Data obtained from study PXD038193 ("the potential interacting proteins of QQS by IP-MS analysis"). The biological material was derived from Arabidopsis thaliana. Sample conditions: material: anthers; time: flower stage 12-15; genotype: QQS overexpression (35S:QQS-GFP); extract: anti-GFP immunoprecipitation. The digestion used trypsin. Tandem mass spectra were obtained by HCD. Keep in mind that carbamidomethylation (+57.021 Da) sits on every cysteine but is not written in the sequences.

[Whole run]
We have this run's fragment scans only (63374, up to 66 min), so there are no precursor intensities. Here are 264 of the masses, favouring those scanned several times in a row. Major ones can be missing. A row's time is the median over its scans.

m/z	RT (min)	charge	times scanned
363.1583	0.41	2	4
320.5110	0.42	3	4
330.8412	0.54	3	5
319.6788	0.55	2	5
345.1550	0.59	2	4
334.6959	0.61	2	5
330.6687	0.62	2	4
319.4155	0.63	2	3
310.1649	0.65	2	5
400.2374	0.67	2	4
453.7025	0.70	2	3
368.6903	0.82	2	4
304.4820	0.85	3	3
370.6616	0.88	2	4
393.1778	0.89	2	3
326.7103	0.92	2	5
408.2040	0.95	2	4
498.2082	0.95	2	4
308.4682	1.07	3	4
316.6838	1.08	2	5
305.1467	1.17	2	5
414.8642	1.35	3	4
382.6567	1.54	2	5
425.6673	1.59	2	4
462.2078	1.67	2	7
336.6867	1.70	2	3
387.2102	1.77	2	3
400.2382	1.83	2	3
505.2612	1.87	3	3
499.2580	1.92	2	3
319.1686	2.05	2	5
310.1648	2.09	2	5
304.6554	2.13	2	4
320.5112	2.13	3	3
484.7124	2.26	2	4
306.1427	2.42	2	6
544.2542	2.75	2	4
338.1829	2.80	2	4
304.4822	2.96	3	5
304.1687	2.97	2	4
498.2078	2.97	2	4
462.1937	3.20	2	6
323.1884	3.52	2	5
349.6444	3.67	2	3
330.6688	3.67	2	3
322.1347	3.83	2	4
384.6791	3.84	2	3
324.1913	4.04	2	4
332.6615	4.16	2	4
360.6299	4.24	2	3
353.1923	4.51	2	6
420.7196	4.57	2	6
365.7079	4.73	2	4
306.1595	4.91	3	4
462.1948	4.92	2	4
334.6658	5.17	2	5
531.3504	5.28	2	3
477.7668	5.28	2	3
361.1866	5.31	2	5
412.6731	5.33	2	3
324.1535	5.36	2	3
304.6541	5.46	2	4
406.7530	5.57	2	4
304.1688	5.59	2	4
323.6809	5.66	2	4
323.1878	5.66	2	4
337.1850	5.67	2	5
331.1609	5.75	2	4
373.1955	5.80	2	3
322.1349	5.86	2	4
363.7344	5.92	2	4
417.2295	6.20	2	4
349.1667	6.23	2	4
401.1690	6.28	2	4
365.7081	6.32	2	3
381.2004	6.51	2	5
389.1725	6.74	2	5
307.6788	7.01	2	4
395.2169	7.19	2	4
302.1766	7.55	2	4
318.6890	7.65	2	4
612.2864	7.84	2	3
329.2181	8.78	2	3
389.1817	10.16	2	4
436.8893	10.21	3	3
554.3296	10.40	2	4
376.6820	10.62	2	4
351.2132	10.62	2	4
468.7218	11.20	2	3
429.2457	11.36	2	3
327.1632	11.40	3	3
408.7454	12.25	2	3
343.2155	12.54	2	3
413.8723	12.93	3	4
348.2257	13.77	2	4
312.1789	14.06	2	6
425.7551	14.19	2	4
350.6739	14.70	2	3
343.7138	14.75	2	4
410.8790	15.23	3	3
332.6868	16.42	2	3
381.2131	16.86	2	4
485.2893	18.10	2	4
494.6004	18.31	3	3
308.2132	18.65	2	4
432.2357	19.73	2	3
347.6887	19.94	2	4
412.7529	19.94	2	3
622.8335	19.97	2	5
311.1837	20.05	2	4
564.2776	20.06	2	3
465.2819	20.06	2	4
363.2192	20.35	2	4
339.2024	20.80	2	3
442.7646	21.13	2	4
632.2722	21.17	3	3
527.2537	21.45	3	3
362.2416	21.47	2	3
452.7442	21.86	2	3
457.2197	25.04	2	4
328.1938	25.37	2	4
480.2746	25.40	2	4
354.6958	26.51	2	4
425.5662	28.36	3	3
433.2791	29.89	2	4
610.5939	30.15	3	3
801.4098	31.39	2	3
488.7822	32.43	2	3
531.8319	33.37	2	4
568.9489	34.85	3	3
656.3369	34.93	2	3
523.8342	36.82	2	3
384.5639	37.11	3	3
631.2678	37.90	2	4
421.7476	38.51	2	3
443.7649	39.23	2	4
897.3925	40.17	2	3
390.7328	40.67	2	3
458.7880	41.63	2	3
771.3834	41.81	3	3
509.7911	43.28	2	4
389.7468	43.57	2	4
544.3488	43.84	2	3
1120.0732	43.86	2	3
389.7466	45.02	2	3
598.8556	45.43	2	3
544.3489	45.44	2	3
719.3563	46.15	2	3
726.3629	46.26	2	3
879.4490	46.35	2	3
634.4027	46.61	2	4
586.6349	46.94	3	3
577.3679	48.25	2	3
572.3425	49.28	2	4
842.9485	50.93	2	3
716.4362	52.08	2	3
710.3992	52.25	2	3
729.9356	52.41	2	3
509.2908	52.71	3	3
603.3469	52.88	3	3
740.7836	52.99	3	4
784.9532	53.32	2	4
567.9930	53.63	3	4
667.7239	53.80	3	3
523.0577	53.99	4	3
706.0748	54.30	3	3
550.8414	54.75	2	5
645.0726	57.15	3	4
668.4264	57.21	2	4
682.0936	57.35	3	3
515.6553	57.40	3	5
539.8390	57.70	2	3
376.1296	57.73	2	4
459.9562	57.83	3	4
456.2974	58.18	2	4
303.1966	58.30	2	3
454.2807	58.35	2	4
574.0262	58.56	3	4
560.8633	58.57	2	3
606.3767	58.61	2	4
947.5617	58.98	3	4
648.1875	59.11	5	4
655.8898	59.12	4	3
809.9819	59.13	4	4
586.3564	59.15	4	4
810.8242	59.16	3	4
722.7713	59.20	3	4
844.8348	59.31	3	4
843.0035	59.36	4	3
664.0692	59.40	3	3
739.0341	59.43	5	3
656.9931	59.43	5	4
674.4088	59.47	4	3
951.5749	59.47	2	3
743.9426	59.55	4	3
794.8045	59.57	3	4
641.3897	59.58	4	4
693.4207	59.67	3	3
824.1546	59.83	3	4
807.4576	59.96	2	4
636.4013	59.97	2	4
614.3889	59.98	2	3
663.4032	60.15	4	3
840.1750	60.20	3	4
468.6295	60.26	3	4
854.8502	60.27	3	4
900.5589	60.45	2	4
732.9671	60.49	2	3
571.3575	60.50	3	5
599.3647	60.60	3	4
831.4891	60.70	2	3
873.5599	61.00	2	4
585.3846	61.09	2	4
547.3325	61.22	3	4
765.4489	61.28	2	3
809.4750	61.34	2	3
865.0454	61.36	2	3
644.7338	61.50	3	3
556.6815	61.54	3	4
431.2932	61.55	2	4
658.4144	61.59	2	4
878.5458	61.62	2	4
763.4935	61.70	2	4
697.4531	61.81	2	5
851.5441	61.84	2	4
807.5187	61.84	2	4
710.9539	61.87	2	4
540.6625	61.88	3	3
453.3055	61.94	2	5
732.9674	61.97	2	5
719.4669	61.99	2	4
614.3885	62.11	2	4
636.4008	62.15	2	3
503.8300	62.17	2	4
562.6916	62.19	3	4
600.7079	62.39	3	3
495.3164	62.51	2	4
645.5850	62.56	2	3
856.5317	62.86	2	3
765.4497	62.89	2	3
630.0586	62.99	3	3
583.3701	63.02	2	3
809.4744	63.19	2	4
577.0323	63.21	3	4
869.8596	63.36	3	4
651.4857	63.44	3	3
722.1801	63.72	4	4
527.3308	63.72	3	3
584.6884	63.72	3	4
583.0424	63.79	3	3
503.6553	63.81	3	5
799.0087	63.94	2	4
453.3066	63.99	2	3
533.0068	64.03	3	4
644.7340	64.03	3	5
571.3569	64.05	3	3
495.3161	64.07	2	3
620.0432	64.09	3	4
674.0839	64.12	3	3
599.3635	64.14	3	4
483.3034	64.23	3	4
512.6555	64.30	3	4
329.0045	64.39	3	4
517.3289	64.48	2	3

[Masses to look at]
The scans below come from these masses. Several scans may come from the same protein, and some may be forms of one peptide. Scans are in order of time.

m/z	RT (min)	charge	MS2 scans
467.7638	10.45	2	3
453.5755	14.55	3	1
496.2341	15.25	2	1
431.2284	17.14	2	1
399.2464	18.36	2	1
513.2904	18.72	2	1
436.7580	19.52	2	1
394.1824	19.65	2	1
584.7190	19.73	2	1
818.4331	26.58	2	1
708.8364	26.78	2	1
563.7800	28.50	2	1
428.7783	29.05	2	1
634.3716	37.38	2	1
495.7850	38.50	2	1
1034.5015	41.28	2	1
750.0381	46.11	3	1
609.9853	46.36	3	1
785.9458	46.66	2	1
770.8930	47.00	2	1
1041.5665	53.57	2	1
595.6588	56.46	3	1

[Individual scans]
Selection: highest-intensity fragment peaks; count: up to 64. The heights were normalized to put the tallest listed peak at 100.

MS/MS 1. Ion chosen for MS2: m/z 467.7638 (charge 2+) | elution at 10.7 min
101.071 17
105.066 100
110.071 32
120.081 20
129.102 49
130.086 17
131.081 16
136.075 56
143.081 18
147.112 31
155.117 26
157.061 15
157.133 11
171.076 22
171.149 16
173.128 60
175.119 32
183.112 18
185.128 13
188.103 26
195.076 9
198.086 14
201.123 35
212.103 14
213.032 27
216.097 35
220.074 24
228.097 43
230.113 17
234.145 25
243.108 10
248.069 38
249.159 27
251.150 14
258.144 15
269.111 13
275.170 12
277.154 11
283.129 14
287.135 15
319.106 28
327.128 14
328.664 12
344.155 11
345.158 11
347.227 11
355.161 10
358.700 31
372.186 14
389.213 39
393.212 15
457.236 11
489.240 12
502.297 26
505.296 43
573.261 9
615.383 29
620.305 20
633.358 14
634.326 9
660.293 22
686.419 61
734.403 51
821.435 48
Top hit: TGGASLTLSK 75%
Protein: a variant or close relative of CTF2A (Q9ZSN8), if the peptide is right
Labelled peaks:
129.102	y(1)-H2O
130.086	y(1)-NH3
131.081	a(2)
147.112	y(1)
188.103	a(3)
198.086	b(3)-H2O
216.097	b(3)
234.145	y(2)
287.135	b(4)
347.227	y(3)
Probably mixed in: SCALINQK (2+, m/z 467.25): b(2) 248.069, y(2) 275.170, b(3) 319.106, y(3) 389.213, y(4) 502.297, y(5) 615.383, y(6) 686.419

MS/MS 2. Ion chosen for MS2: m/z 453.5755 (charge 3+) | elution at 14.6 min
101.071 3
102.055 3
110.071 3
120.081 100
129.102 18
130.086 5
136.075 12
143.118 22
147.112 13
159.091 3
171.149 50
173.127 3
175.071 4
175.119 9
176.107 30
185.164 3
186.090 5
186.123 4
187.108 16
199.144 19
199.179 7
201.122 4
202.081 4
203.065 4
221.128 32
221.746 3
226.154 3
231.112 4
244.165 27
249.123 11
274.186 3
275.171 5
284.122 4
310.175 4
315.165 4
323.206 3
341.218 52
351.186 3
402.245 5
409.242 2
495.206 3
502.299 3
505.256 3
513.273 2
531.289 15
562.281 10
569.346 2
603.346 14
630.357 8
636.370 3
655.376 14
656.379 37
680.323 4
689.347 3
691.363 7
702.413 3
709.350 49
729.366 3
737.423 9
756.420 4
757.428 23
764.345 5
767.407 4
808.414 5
Top hit: GKPM(+15.99)EGIVEQVR 90%
Protein: Ribonuclease TUDOR 2 (TSN2, Q9FLT0) (or a close relative)
Labelled peaks:
101.071	Q immonium
102.055	E immonium
175.119	y(1)
186.123	b(2)
274.186	y(2)
402.245	y(3)
513.273	y(4)-H2O
531.289	y(4)
630.357	y(5)
729.366	b(7)

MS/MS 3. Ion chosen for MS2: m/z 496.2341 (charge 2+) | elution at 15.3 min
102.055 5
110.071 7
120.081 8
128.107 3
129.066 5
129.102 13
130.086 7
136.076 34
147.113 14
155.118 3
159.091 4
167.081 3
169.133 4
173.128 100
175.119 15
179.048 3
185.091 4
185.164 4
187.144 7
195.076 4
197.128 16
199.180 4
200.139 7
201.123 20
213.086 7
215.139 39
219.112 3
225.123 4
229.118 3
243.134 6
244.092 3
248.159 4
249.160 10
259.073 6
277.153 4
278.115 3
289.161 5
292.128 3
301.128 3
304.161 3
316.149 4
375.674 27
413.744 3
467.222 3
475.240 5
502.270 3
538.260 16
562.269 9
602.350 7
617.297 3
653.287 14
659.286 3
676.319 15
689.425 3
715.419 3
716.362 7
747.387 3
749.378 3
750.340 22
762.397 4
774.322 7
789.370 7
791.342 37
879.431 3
Top hit: SLDNSWNR 99%
Protein: Ribonuclease TUDOR 2 (TSN2, Q9FLT0) (or a close relative)
Labelled peaks:
159.091	W immonium
173.128	a(2)
175.119	y(1)
201.123	b(2)
289.161	y(2)
316.149	b(3)
475.240	y(3)
562.269	y(4)
659.286	y(5)-NH3
676.319	y(5)
774.322	y(6)-NH3
791.342	y(6)

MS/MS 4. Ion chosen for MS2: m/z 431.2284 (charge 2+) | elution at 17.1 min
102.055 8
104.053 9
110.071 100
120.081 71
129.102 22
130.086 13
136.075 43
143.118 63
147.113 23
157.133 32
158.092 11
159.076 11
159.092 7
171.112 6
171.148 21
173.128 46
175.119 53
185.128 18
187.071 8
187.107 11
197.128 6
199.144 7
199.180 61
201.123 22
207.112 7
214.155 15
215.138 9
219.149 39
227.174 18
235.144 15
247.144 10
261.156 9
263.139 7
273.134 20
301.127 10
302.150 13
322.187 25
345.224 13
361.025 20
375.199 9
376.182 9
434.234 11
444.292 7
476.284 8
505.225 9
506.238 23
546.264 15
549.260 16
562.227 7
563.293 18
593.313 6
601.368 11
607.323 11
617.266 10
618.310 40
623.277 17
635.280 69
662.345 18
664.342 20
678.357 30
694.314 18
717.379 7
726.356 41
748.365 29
Top hit: ILEMAER 98%
Protein: Ribonuclease TUDOR 2 (TSN2, Q9FLT0)
Labelled peaks:
102.055	E immonium
104.053	M immonium
158.092	y(1)-NH3
175.119	y(1)
199.180	a(2)
227.174	b(2)
375.199	y(3)
506.238	y(4)
617.266	y(5)-H2O
635.280	y(5)
748.365	y(6)

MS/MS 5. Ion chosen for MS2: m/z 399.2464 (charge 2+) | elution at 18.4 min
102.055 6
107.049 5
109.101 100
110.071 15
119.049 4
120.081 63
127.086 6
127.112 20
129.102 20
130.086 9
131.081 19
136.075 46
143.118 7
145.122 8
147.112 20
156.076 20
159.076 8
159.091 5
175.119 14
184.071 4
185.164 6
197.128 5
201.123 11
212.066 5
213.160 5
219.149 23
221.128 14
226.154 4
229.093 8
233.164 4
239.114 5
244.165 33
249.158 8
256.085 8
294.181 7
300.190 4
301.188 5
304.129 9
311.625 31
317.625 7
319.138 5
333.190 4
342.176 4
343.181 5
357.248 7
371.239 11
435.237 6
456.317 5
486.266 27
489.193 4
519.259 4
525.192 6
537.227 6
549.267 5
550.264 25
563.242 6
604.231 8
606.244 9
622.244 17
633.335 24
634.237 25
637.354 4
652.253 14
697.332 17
Top hit: NNIVIPK 85%
Protein: CTF2A (Q9ZSN8)
Labelled peaks:
129.102	y(1)-H2O
130.086	y(1)-NH3
147.112	y(1)
212.066	b(2)-NH3
226.154	y(2)-H2O
229.093	b(2)
244.165	y(2)
342.176	b(3)
357.248	y(3)
456.317	y(4)

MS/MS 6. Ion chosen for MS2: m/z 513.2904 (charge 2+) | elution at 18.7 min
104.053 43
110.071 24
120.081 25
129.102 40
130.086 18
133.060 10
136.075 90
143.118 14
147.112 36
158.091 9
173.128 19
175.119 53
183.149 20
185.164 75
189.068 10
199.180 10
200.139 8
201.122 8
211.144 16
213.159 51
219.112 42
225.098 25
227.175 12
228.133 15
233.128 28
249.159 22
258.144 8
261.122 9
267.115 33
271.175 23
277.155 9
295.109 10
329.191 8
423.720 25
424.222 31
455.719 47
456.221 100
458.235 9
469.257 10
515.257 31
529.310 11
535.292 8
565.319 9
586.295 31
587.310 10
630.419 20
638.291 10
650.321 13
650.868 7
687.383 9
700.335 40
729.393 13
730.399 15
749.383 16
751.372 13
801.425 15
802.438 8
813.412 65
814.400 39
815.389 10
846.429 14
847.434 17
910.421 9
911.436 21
Top hit: LVLNAGGPER 99%
Protein: RmlD-like substrate binding domain-containing protein (C24_LOCUS16697, A0A5S9XNN3)
Labelled peaks:
158.091	y(1)-NH3
175.119	y(1)
185.164	a(2)
213.159	b(2)
458.235	y(4)
515.257	y(5)
586.295	y(6)
700.335	y(7)
813.412	y(8)

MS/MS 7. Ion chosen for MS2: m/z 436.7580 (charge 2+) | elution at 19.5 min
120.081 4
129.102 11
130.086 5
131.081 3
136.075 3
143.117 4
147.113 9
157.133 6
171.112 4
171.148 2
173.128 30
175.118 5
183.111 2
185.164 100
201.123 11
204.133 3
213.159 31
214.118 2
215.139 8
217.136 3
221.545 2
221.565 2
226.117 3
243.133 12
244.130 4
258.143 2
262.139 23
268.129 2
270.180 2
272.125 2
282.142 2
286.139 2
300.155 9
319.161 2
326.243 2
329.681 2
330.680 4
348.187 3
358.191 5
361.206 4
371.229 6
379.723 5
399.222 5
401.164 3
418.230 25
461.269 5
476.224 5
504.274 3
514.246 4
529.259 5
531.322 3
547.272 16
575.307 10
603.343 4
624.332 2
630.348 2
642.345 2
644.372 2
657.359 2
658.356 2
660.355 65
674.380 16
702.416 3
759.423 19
Top hit: IVLEGVDK 98%
Protein: Ribonuclease TUDOR 2 (TSN2, Q9FLT0) (or a close relative)
Labelled peaks:
129.102	y(1)-H2O
130.086	y(1)-NH3
147.113	y(1)
185.164	a(2)
213.159	b(2)
215.139	internal-LE-CO
243.133	internal-LE
244.130	y(2)-H2O
262.139	y(2)
268.129	internal-EGV-H2O
272.125	internal-GVD
282.142	internal-LEG-H2O
286.139	internal-EGV
300.155	internal-LEG
326.243	b(3)
330.680	y(6) 2+
361.206	y(3)
399.222	internal-VLEG
401.164	internal-EGVD
418.230	y(4)
529.259	y(5)-H2O
547.272	y(5)
642.345	y(6)-H2O
660.355	y(6)
759.423	y(7)

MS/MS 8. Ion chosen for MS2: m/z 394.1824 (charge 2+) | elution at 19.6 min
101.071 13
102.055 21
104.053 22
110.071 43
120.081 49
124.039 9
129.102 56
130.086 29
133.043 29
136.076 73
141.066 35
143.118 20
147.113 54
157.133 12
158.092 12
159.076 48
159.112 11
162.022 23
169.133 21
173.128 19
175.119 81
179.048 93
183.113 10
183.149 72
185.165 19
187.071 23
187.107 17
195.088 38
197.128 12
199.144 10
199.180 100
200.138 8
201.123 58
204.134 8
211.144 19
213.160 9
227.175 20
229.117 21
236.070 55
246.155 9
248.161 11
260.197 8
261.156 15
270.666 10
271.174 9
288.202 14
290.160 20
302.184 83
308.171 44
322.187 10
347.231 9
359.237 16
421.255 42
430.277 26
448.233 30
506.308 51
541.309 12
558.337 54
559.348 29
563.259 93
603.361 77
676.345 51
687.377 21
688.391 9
Top hit: HGLIMGC 98%
Protein: 2-methyl-6-phytyl-1,4-hydroquinone methyltransferase, chloroplastic (VTE3, Q9LY74)
Labelled peaks:
104.053	M immonium
110.071	H immonium
133.043	C(cam) immonium
179.048	y(1)
195.088	b(2)
236.070	y(2)
290.160	b(3)-H2O
308.171	b(3)
421.255	b(4)

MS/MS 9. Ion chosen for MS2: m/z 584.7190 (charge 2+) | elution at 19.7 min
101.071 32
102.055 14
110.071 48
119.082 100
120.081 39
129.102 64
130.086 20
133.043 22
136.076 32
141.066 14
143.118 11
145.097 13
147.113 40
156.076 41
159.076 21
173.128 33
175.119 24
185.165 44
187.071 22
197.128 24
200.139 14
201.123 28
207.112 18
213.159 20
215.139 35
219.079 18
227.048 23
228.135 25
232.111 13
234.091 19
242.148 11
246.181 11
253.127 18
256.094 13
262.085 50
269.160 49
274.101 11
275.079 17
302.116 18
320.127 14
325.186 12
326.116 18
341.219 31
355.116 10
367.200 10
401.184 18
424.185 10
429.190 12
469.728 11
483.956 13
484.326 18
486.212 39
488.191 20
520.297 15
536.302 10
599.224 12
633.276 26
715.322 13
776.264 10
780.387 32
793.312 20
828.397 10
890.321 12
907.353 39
Top hit: TCNCFGCHI 98%
Protein: Ubiquitin carboxyl-terminal hydrolase (At1g65295, Q8H130)
Labelled peaks:
110.071	H immonium
120.081	F immonium
133.043	C(cam) immonium
234.091	a(2)
262.085	b(2)
269.160	y(2)
355.116	internal-GCH
429.190	y(3)
486.212	y(4)
633.276	y(5)
793.312	y(6)
890.321	y(7)-NH3
907.353	y(7)

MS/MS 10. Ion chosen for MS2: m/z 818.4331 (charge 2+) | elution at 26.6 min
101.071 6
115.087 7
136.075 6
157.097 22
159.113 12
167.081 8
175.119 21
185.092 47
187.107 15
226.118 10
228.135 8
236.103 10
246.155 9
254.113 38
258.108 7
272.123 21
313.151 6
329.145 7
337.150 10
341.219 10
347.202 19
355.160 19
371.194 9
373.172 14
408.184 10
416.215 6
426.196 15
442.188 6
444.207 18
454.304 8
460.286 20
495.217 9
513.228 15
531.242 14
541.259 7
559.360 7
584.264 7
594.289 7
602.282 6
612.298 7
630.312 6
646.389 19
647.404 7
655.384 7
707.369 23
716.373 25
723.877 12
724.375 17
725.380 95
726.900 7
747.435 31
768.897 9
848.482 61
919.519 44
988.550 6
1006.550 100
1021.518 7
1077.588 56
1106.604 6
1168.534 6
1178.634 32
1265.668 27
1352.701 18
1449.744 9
Top hit: VSPSSTASATTSVLTAR 99%
Protein: Eukaryotic translation initiation factor 3 subunit F (TIF3F1, O04202)
Labelled peaks:
157.097	internal-SP-CO
159.113	a(2)
167.081	internal-SP-H2O
175.119	y(1)
185.092	internal-SP
187.107	b(2)
246.155	y(2)
254.113	internal-SPS-H2O
272.123	internal-SPS
347.202	y(3)
371.194	b(4)
373.172	internal-PSST
444.207	internal-PSSTA
460.286	y(4)
531.242	internal-PSSTAS
541.259	b(6)-H2O
559.360	y(5)
612.298	b(7)-H2O
630.312	b(7)
646.389	y(6)
716.373	y(15)-H2O 2+
725.380	y(15) 2+
747.435	y(7)
768.897	y(16) 2+
848.482	y(8)
919.519	y(9)
988.550	y(10)-H2O
1006.550	y(10)
1077.588	y(11)
1178.634	y(12)
1265.668	y(13)
1352.701	y(14)
1449.744	y(15)

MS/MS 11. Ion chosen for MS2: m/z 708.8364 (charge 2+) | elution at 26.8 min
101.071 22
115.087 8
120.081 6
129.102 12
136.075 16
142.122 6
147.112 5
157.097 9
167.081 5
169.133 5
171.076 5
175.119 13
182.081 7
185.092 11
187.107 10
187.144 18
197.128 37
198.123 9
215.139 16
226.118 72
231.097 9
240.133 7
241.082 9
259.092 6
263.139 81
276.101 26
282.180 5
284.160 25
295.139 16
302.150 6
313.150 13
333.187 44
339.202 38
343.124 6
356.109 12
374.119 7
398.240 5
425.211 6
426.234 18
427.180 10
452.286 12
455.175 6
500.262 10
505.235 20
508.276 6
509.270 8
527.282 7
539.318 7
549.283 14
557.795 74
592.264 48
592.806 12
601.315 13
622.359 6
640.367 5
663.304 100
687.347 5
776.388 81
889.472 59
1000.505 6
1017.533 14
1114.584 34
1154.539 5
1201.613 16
Top hit: EEDVEKPVNNPF 55%
Protein: 2-methyl-6-phytyl-1,4-hydroquinone methyltransferase, chloroplastic (VTE3, Q9LY74), if the peptide is right
Labelled peaks:
120.081	F immonium
231.097	a(2)
241.082	b(2)-H2O
259.092	b(2)
263.139	y(2)
356.109	b(3)-H2O
374.119	b(3)
455.175	b(4)-H2O
687.347	y(6)
1154.539	b(10)

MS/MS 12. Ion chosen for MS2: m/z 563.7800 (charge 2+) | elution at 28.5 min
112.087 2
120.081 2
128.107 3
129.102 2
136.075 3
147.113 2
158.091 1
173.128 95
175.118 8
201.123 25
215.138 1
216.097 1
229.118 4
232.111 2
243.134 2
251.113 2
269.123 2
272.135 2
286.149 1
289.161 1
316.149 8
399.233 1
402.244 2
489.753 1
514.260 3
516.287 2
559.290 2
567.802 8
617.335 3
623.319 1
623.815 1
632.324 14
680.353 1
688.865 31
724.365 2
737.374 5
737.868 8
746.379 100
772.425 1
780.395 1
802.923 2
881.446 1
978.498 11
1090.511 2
Top hit: LSNANFDFAK 40%; alternatively KM(+15.99)NYRGWR 5%
Protein: Xylulose kinase 2 (XK2, Q949W8), if the peptide is right
Labelled peaks, taking the likeliest candidate:
120.081	F immonium
129.102	y(1)-H2O
147.113	y(1)
173.128	a(2)
201.123	b(2)
Probably mixed in: SLDIERPTYTNLNR (3+, m/z 564.63): y(1) 175.118, y(2) 289.161, b(3) 316.149, y(3) 402.244, y(4) 516.287, y(5) 617.335, y(6) 780.395, y(7) 881.446, y(8) 978.498

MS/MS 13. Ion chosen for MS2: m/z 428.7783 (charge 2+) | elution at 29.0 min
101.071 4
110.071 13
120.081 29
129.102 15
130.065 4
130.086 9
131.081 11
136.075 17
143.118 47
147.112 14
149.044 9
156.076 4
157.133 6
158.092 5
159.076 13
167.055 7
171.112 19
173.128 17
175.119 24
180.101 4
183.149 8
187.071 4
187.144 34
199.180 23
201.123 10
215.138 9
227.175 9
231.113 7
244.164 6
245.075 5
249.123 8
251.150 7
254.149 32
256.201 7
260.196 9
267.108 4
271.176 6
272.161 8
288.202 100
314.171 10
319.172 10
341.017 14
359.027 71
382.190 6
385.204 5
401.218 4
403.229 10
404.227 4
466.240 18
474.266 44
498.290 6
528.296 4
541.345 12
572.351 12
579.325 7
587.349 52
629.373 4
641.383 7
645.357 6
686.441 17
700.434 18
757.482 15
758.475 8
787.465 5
Top hit: VAAELLIK 90%
Protein: RmlD-like substrate binding domain-containing protein (C24_LOCUS16697, A0A5S9XNN3)
Labelled peaks:
129.102	y(1)-H2O
130.086	y(1)-NH3
143.118	a(2)
147.112	y(1)
171.112	b(2)
260.196	y(2)
686.441	y(6)
757.482	y(7)

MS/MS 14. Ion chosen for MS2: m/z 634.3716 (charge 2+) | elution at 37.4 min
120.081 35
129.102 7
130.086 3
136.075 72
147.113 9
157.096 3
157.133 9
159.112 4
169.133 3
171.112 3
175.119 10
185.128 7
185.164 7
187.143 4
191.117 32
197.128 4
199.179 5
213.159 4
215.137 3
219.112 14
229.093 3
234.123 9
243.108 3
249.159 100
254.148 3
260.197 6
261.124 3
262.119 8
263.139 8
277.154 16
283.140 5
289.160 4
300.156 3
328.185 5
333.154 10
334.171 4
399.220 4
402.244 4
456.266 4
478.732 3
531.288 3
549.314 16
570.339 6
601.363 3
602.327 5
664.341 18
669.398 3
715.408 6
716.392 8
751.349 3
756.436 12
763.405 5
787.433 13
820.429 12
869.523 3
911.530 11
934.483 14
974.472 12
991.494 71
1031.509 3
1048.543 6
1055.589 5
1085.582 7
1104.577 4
Top hit: VLDAISVGPQLR 90%
Protein: CTF2A (Q9ZSN8)
Labelled peaks:
175.119	y(1)
185.164	a(2)
213.159	b(2)
328.185	b(3)
399.220	b(4)
570.339	y(5)
669.398	y(6)
756.436	y(7)
869.523	y(8)
1055.589	y(10)
Probably mixed in: YIGNGVDFLNR (2+, m/z 634.33): b(2) 277.154, y(2) 289.160, y(3) 402.244, y(4) 549.314, y(5) 664.341, y(6) 763.405, y(7) 820.429, y(9) 991.494, y(10) 1104.577

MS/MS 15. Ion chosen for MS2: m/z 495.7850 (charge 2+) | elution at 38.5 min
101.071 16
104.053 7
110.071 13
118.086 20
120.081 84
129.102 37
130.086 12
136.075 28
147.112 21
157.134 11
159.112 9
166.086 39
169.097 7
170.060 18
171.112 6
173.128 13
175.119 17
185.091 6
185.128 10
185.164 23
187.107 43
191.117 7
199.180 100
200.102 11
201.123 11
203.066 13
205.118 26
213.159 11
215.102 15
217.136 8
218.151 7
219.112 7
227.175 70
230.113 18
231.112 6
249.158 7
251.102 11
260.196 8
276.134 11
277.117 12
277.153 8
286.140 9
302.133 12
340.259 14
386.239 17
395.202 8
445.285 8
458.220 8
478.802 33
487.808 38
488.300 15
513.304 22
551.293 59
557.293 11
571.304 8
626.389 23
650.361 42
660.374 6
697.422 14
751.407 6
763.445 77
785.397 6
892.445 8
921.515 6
Top hit: KGDIVLAQF 80%
Protein: Ribonuclease TUDOR 2 (TSN2, Q9FLT0), if the peptide is right
Labelled peaks:
101.071	Q immonium
120.081	F immonium
166.086	y(1)
169.097	b(2)-NH3
276.134	y(2)-H2O
277.117	y(2)-NH3
513.304	b(5)
626.389	b(6)
697.422	b(7)

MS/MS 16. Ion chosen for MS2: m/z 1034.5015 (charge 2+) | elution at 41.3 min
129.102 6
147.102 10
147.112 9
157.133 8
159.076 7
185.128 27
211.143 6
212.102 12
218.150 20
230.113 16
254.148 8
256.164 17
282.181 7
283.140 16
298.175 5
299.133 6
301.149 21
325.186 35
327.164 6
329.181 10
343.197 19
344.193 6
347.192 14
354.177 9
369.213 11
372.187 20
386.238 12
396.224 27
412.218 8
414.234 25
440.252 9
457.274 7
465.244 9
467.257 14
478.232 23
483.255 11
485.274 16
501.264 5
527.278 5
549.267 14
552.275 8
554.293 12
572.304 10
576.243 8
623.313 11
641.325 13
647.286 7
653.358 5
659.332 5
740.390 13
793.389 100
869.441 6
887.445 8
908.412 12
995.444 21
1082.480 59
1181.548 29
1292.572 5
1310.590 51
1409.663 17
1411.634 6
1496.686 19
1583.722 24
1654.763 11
Top hit: LAASAASSVEVSSDPFAMEAK 99%
Protein: Ribonuclease TUDOR 2 (TSN2, Q9FLT0)
Labelled peaks:
129.102	y(1)-H2O
147.112	y(1)
157.133	a(2)
159.076	internal-AS
185.128	b(2)
212.102	internal-AAS-H2O
218.150	y(2)
230.113	internal-AAS
256.164	b(3)
301.149	internal-AASA
325.186	b(4)-H2O
329.181	y(3)-H2O
343.197	b(4)
347.192	y(3)
386.238	a(5)
396.224	b(5)-H2O
414.234	b(5)
457.274	a(6)
467.257	b(6)-H2O
478.232	y(4)
485.274	b(6)
549.267	y(5)
554.293	b(7)-H2O
572.304	b(7)
641.325	b(8)-H2O
647.286	y(12)-NH3 2+
659.332	b(8)
740.390	b(9)-H2O
793.389	y(7)
869.441	b(10)-H2O
887.445	b(10)
908.412	y(8)
995.444	y(9)
1082.480	y(10)
1181.548	y(11)
1292.572	y(12)-H2O
1310.590	y(12)
1409.663	y(13)
1496.686	y(14)
1583.722	y(15)
1654.763	y(16)

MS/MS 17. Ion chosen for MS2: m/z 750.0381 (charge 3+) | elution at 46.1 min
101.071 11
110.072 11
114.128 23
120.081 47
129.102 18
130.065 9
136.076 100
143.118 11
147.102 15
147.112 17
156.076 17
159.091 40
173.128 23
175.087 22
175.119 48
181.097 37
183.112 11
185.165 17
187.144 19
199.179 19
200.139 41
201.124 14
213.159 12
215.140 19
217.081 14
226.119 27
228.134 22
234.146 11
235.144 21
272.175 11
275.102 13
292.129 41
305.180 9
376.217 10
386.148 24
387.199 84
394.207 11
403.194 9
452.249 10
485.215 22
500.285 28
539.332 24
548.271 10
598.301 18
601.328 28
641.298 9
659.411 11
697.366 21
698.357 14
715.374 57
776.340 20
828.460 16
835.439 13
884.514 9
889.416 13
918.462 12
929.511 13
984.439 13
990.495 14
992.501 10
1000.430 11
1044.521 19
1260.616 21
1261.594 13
Top hit: NLPPSAVGDSGNFDAM(+15.99)GLLAASK 90%
Protein: Ribonuclease TUDOR 2 (TSN2, Q9FLT0)
Labelled peaks:
120.081	F immonium
129.102	y(1)-H2O
147.112	y(1)
200.139	a(2)
228.134	b(2)
234.146	y(2)
305.180	y(3)
376.217	y(4)
659.411	y(7)
992.501	y(10)

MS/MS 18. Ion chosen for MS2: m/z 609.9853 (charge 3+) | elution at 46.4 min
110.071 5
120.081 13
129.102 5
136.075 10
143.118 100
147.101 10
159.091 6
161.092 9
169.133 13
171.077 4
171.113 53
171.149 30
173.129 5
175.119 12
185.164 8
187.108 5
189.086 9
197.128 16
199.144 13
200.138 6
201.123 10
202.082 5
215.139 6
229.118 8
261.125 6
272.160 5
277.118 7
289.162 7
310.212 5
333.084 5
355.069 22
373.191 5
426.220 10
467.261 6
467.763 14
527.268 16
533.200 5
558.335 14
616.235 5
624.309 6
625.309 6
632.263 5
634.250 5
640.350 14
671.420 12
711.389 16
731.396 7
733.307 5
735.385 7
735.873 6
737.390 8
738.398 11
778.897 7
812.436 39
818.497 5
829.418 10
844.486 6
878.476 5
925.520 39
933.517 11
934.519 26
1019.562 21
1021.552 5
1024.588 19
Top hit: AVTSGDCLVITALTHNR 99%
Protein: Ribonuclease TUDOR 2 (TSN2, Q9FLT0)
Labelled peaks:
110.071	H immonium
143.118	a(2)
161.092	internal-TS-CO
171.077	internal-TS-H2O
171.113	b(2)
173.129	internal-VT-CO
175.119	y(1)
189.086	internal-TS
197.128	internal-IT-H2O
201.123	internal-VT
215.139	internal-IT
272.160	b(3)
289.162	y(2)
333.084	internal-GDC
373.191	internal-CLV
426.220	y(3)
527.268	y(4)
640.350	y(5)
711.389	y(6)
735.385	y(13) 2+
778.897	y(14) 2+
812.436	y(7)
829.418	y(15) 2+
925.520	y(8)
1024.588	y(9)

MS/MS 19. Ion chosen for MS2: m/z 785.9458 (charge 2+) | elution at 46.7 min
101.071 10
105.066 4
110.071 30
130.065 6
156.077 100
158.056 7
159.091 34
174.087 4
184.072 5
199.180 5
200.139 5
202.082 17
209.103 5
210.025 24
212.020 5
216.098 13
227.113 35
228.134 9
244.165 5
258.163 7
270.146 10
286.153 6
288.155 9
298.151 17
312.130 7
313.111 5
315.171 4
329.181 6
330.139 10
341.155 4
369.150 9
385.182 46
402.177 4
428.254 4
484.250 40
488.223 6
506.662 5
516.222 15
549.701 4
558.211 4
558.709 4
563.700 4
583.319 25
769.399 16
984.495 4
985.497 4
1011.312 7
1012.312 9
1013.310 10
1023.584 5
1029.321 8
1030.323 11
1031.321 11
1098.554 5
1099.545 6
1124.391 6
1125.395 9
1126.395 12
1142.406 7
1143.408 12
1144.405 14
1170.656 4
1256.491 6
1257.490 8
Top hit: SSIIFGPQTVSPLPK 90%
Protein: RmlD-like substrate binding domain-containing protein (C24_LOCUS16697, A0A5S9XNN3)
Labelled peaks:
101.071	Q immonium
244.165	y(2)
270.146	b(3)-H2O
288.155	b(3)
1023.584	y(10)
1170.656	y(11)

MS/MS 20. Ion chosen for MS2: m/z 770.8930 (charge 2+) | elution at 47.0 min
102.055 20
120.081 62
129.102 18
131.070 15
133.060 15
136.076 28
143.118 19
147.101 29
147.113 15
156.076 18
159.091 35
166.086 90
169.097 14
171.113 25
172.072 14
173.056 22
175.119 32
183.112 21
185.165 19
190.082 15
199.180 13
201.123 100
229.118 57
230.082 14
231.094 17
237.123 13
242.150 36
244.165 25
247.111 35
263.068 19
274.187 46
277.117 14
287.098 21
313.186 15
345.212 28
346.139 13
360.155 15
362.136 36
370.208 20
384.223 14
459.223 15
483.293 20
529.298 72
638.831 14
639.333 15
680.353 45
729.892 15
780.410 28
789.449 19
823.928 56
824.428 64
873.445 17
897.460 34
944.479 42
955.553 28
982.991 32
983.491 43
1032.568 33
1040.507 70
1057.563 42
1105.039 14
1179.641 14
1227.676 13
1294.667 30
Top hit: VM(+15.99)DFGSVFLPSPTK 99%
Protein: Ribonuclease TUDOR 2 (TSN2, Q9FLT0)
Labelled peaks:
120.081	F immonium
129.102	y(1)-H2O
147.113	y(1)
183.112	b(2)-CH4SO
247.111	b(2)
345.212	y(3)
362.136	b(3)
529.298	y(5)
638.831	y(12)-H2O 2+
639.333	y(12)-H2O 2+ 13C
789.449	y(7)
1032.568	y(10)
1179.641	y(11)
1294.667	y(12)

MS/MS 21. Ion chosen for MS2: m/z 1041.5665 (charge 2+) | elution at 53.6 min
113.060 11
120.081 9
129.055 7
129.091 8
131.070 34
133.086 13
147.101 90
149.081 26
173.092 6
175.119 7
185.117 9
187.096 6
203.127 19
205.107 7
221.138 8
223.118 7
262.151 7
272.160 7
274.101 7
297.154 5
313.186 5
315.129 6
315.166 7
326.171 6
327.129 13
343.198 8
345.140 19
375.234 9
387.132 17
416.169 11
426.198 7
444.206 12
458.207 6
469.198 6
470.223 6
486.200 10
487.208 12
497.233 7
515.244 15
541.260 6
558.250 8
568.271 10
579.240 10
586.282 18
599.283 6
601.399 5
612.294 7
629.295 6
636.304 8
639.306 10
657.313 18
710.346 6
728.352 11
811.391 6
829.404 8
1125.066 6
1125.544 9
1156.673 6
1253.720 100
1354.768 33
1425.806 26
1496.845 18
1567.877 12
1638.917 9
Top hit: GDTAVAAAATPGANIAELIISR 99%
Protein: Ribonuclease TUDOR 2 (TSN2, Q9FLT0)
Labelled peaks:
173.092	internal-TA
175.119	y(1)
262.151	y(2)
272.160	internal-TAV
274.101	b(3)
313.186	internal-AVAA
315.166	internal-AAAT
327.129	b(4)-H2O
343.198	internal-TAVA
345.140	b(4)
375.234	y(3)
426.198	b(5)-H2O
444.206	b(5)
497.233	b(6)-H2O
515.244	b(6)
568.271	b(7)-H2O
586.282	b(7)
601.399	y(5)
639.306	b(8)-H2O
657.313	b(8)
710.346	b(9)-H2O
728.352	b(9)
811.391	b(10)-H2O
829.404	b(10)
1156.673	y(11)
1253.720	y(12)
1354.768	y(13)
1425.806	y(14)
1496.845	y(15)
1567.877	y(16)
1638.917	y(17)

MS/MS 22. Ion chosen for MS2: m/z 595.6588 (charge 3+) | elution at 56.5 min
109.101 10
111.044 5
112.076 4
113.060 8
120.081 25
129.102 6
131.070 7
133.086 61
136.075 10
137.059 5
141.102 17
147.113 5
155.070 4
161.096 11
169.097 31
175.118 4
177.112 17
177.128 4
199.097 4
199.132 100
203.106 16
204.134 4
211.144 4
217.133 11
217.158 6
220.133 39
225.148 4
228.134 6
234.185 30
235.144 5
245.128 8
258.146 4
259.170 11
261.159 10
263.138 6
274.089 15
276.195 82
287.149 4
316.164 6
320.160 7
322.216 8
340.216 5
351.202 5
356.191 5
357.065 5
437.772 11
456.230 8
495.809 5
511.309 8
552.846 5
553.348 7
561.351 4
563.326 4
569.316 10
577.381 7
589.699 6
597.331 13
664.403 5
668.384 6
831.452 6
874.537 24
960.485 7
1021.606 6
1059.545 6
Top hit: INQISAVVEYVLSGHR 90%
Protein: Ribonuclease TUDOR 2 (TSN2, Q9FLT0)
Labelled peaks:
136.075	Y immonium
175.118	y(1)
228.134	b(2)
356.191	b(3)
456.230	y(4)
569.316	y(5)
668.384	y(6)
831.452	y(7)
960.485	y(8)
1059.545	y(9)

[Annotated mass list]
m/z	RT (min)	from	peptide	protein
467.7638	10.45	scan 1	TGGASLTLSK (uncertain)	a variant or close relative of CTF2A (Q9ZSN8), if the peptide is right
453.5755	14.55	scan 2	GKPM(+15.99)EGIVEQVR	TSN2 (or a close relative)
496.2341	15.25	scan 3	SLDNSWNR	TSN2 (or a close relative)
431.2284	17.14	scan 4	ILEMAER	TSN2
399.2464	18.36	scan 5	NNIVIPK	CTF2A (Q9ZSN8)
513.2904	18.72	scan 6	LVLNAGGPER	RmlD-like substrate binding domain-containing protein (A0A5S9XNN3)
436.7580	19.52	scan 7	IVLEGVDK	TSN2 (or a close relative)
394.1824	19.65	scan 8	HGLIMGC	VTE3
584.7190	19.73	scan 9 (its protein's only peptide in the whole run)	TCNCFGCHI	Ubiquitin carboxyl-terminal hydrolase (Q8H130) (rests on one peptide)
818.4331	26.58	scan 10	VSPSSTASATTSVLTAR	TIF3F1
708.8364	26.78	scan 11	EEDVEKPVNNPF (uncertain)	VTE3, if the peptide is right
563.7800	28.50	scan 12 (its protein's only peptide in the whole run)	LSNANFDFAK (only a guess)	XK2, if the peptide is right (rests on one peptide)
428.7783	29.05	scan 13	VAAELLIK	RmlD-like substrate binding domain-containing protein (A0A5S9XNN3)
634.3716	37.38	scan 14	VLDAISVGPQLR	CTF2A (Q9ZSN8)
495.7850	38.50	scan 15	KGDIVLAQF (uncertain)	TSN2, if the peptide is right
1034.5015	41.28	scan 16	LAASAASSVEVSSDPFAMEAK	TSN2
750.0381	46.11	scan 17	NLPPSAVGDSGNFDAM(+15.99)GLLAASK	TSN2
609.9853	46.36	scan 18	AVTSGDCLVITALTHNR	TSN2
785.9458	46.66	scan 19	SSIIFGPQTVSPLPK	RmlD-like substrate binding domain-containing protein (A0A5S9XNN3)
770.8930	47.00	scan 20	VM(+15.99)DFGSVFLPSPTK	TSN2
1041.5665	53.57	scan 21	GDTAVAAAATPGANIAELIISR	TSN2
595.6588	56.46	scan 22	INQISAVVEYVLSGHR	TSN2

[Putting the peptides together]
- Scans 2, 3, 4, 7, 16, 17, 18, 20, 21 and 22: 10 peptides of Ribonuclease TUDOR 2 (TSN2, Q9FLT0). These scans cover residues 18-34, 164-198, 263-283, 297-304, 479-514, 581-596, 693-699 and 790-797 of its 985 residues. 3 of the peptides could also come from a close relative. Scan 15 may belong here too.
- Scans 5 and 14: 2 peptides of CTF2A (Q9ZSN8). These scans cover residues 105-116 and 420-426 of its 449 residues. Scan 1 may belong here too.
- Scans 6, 13 and 19: 3 peptides of RmlD-like substrate binding domain-containing protein (C24_LOCUS16697, A0A5S9XNN3). These scans cover residues 183-190, 201-215 and 268-277 of its 352 residues.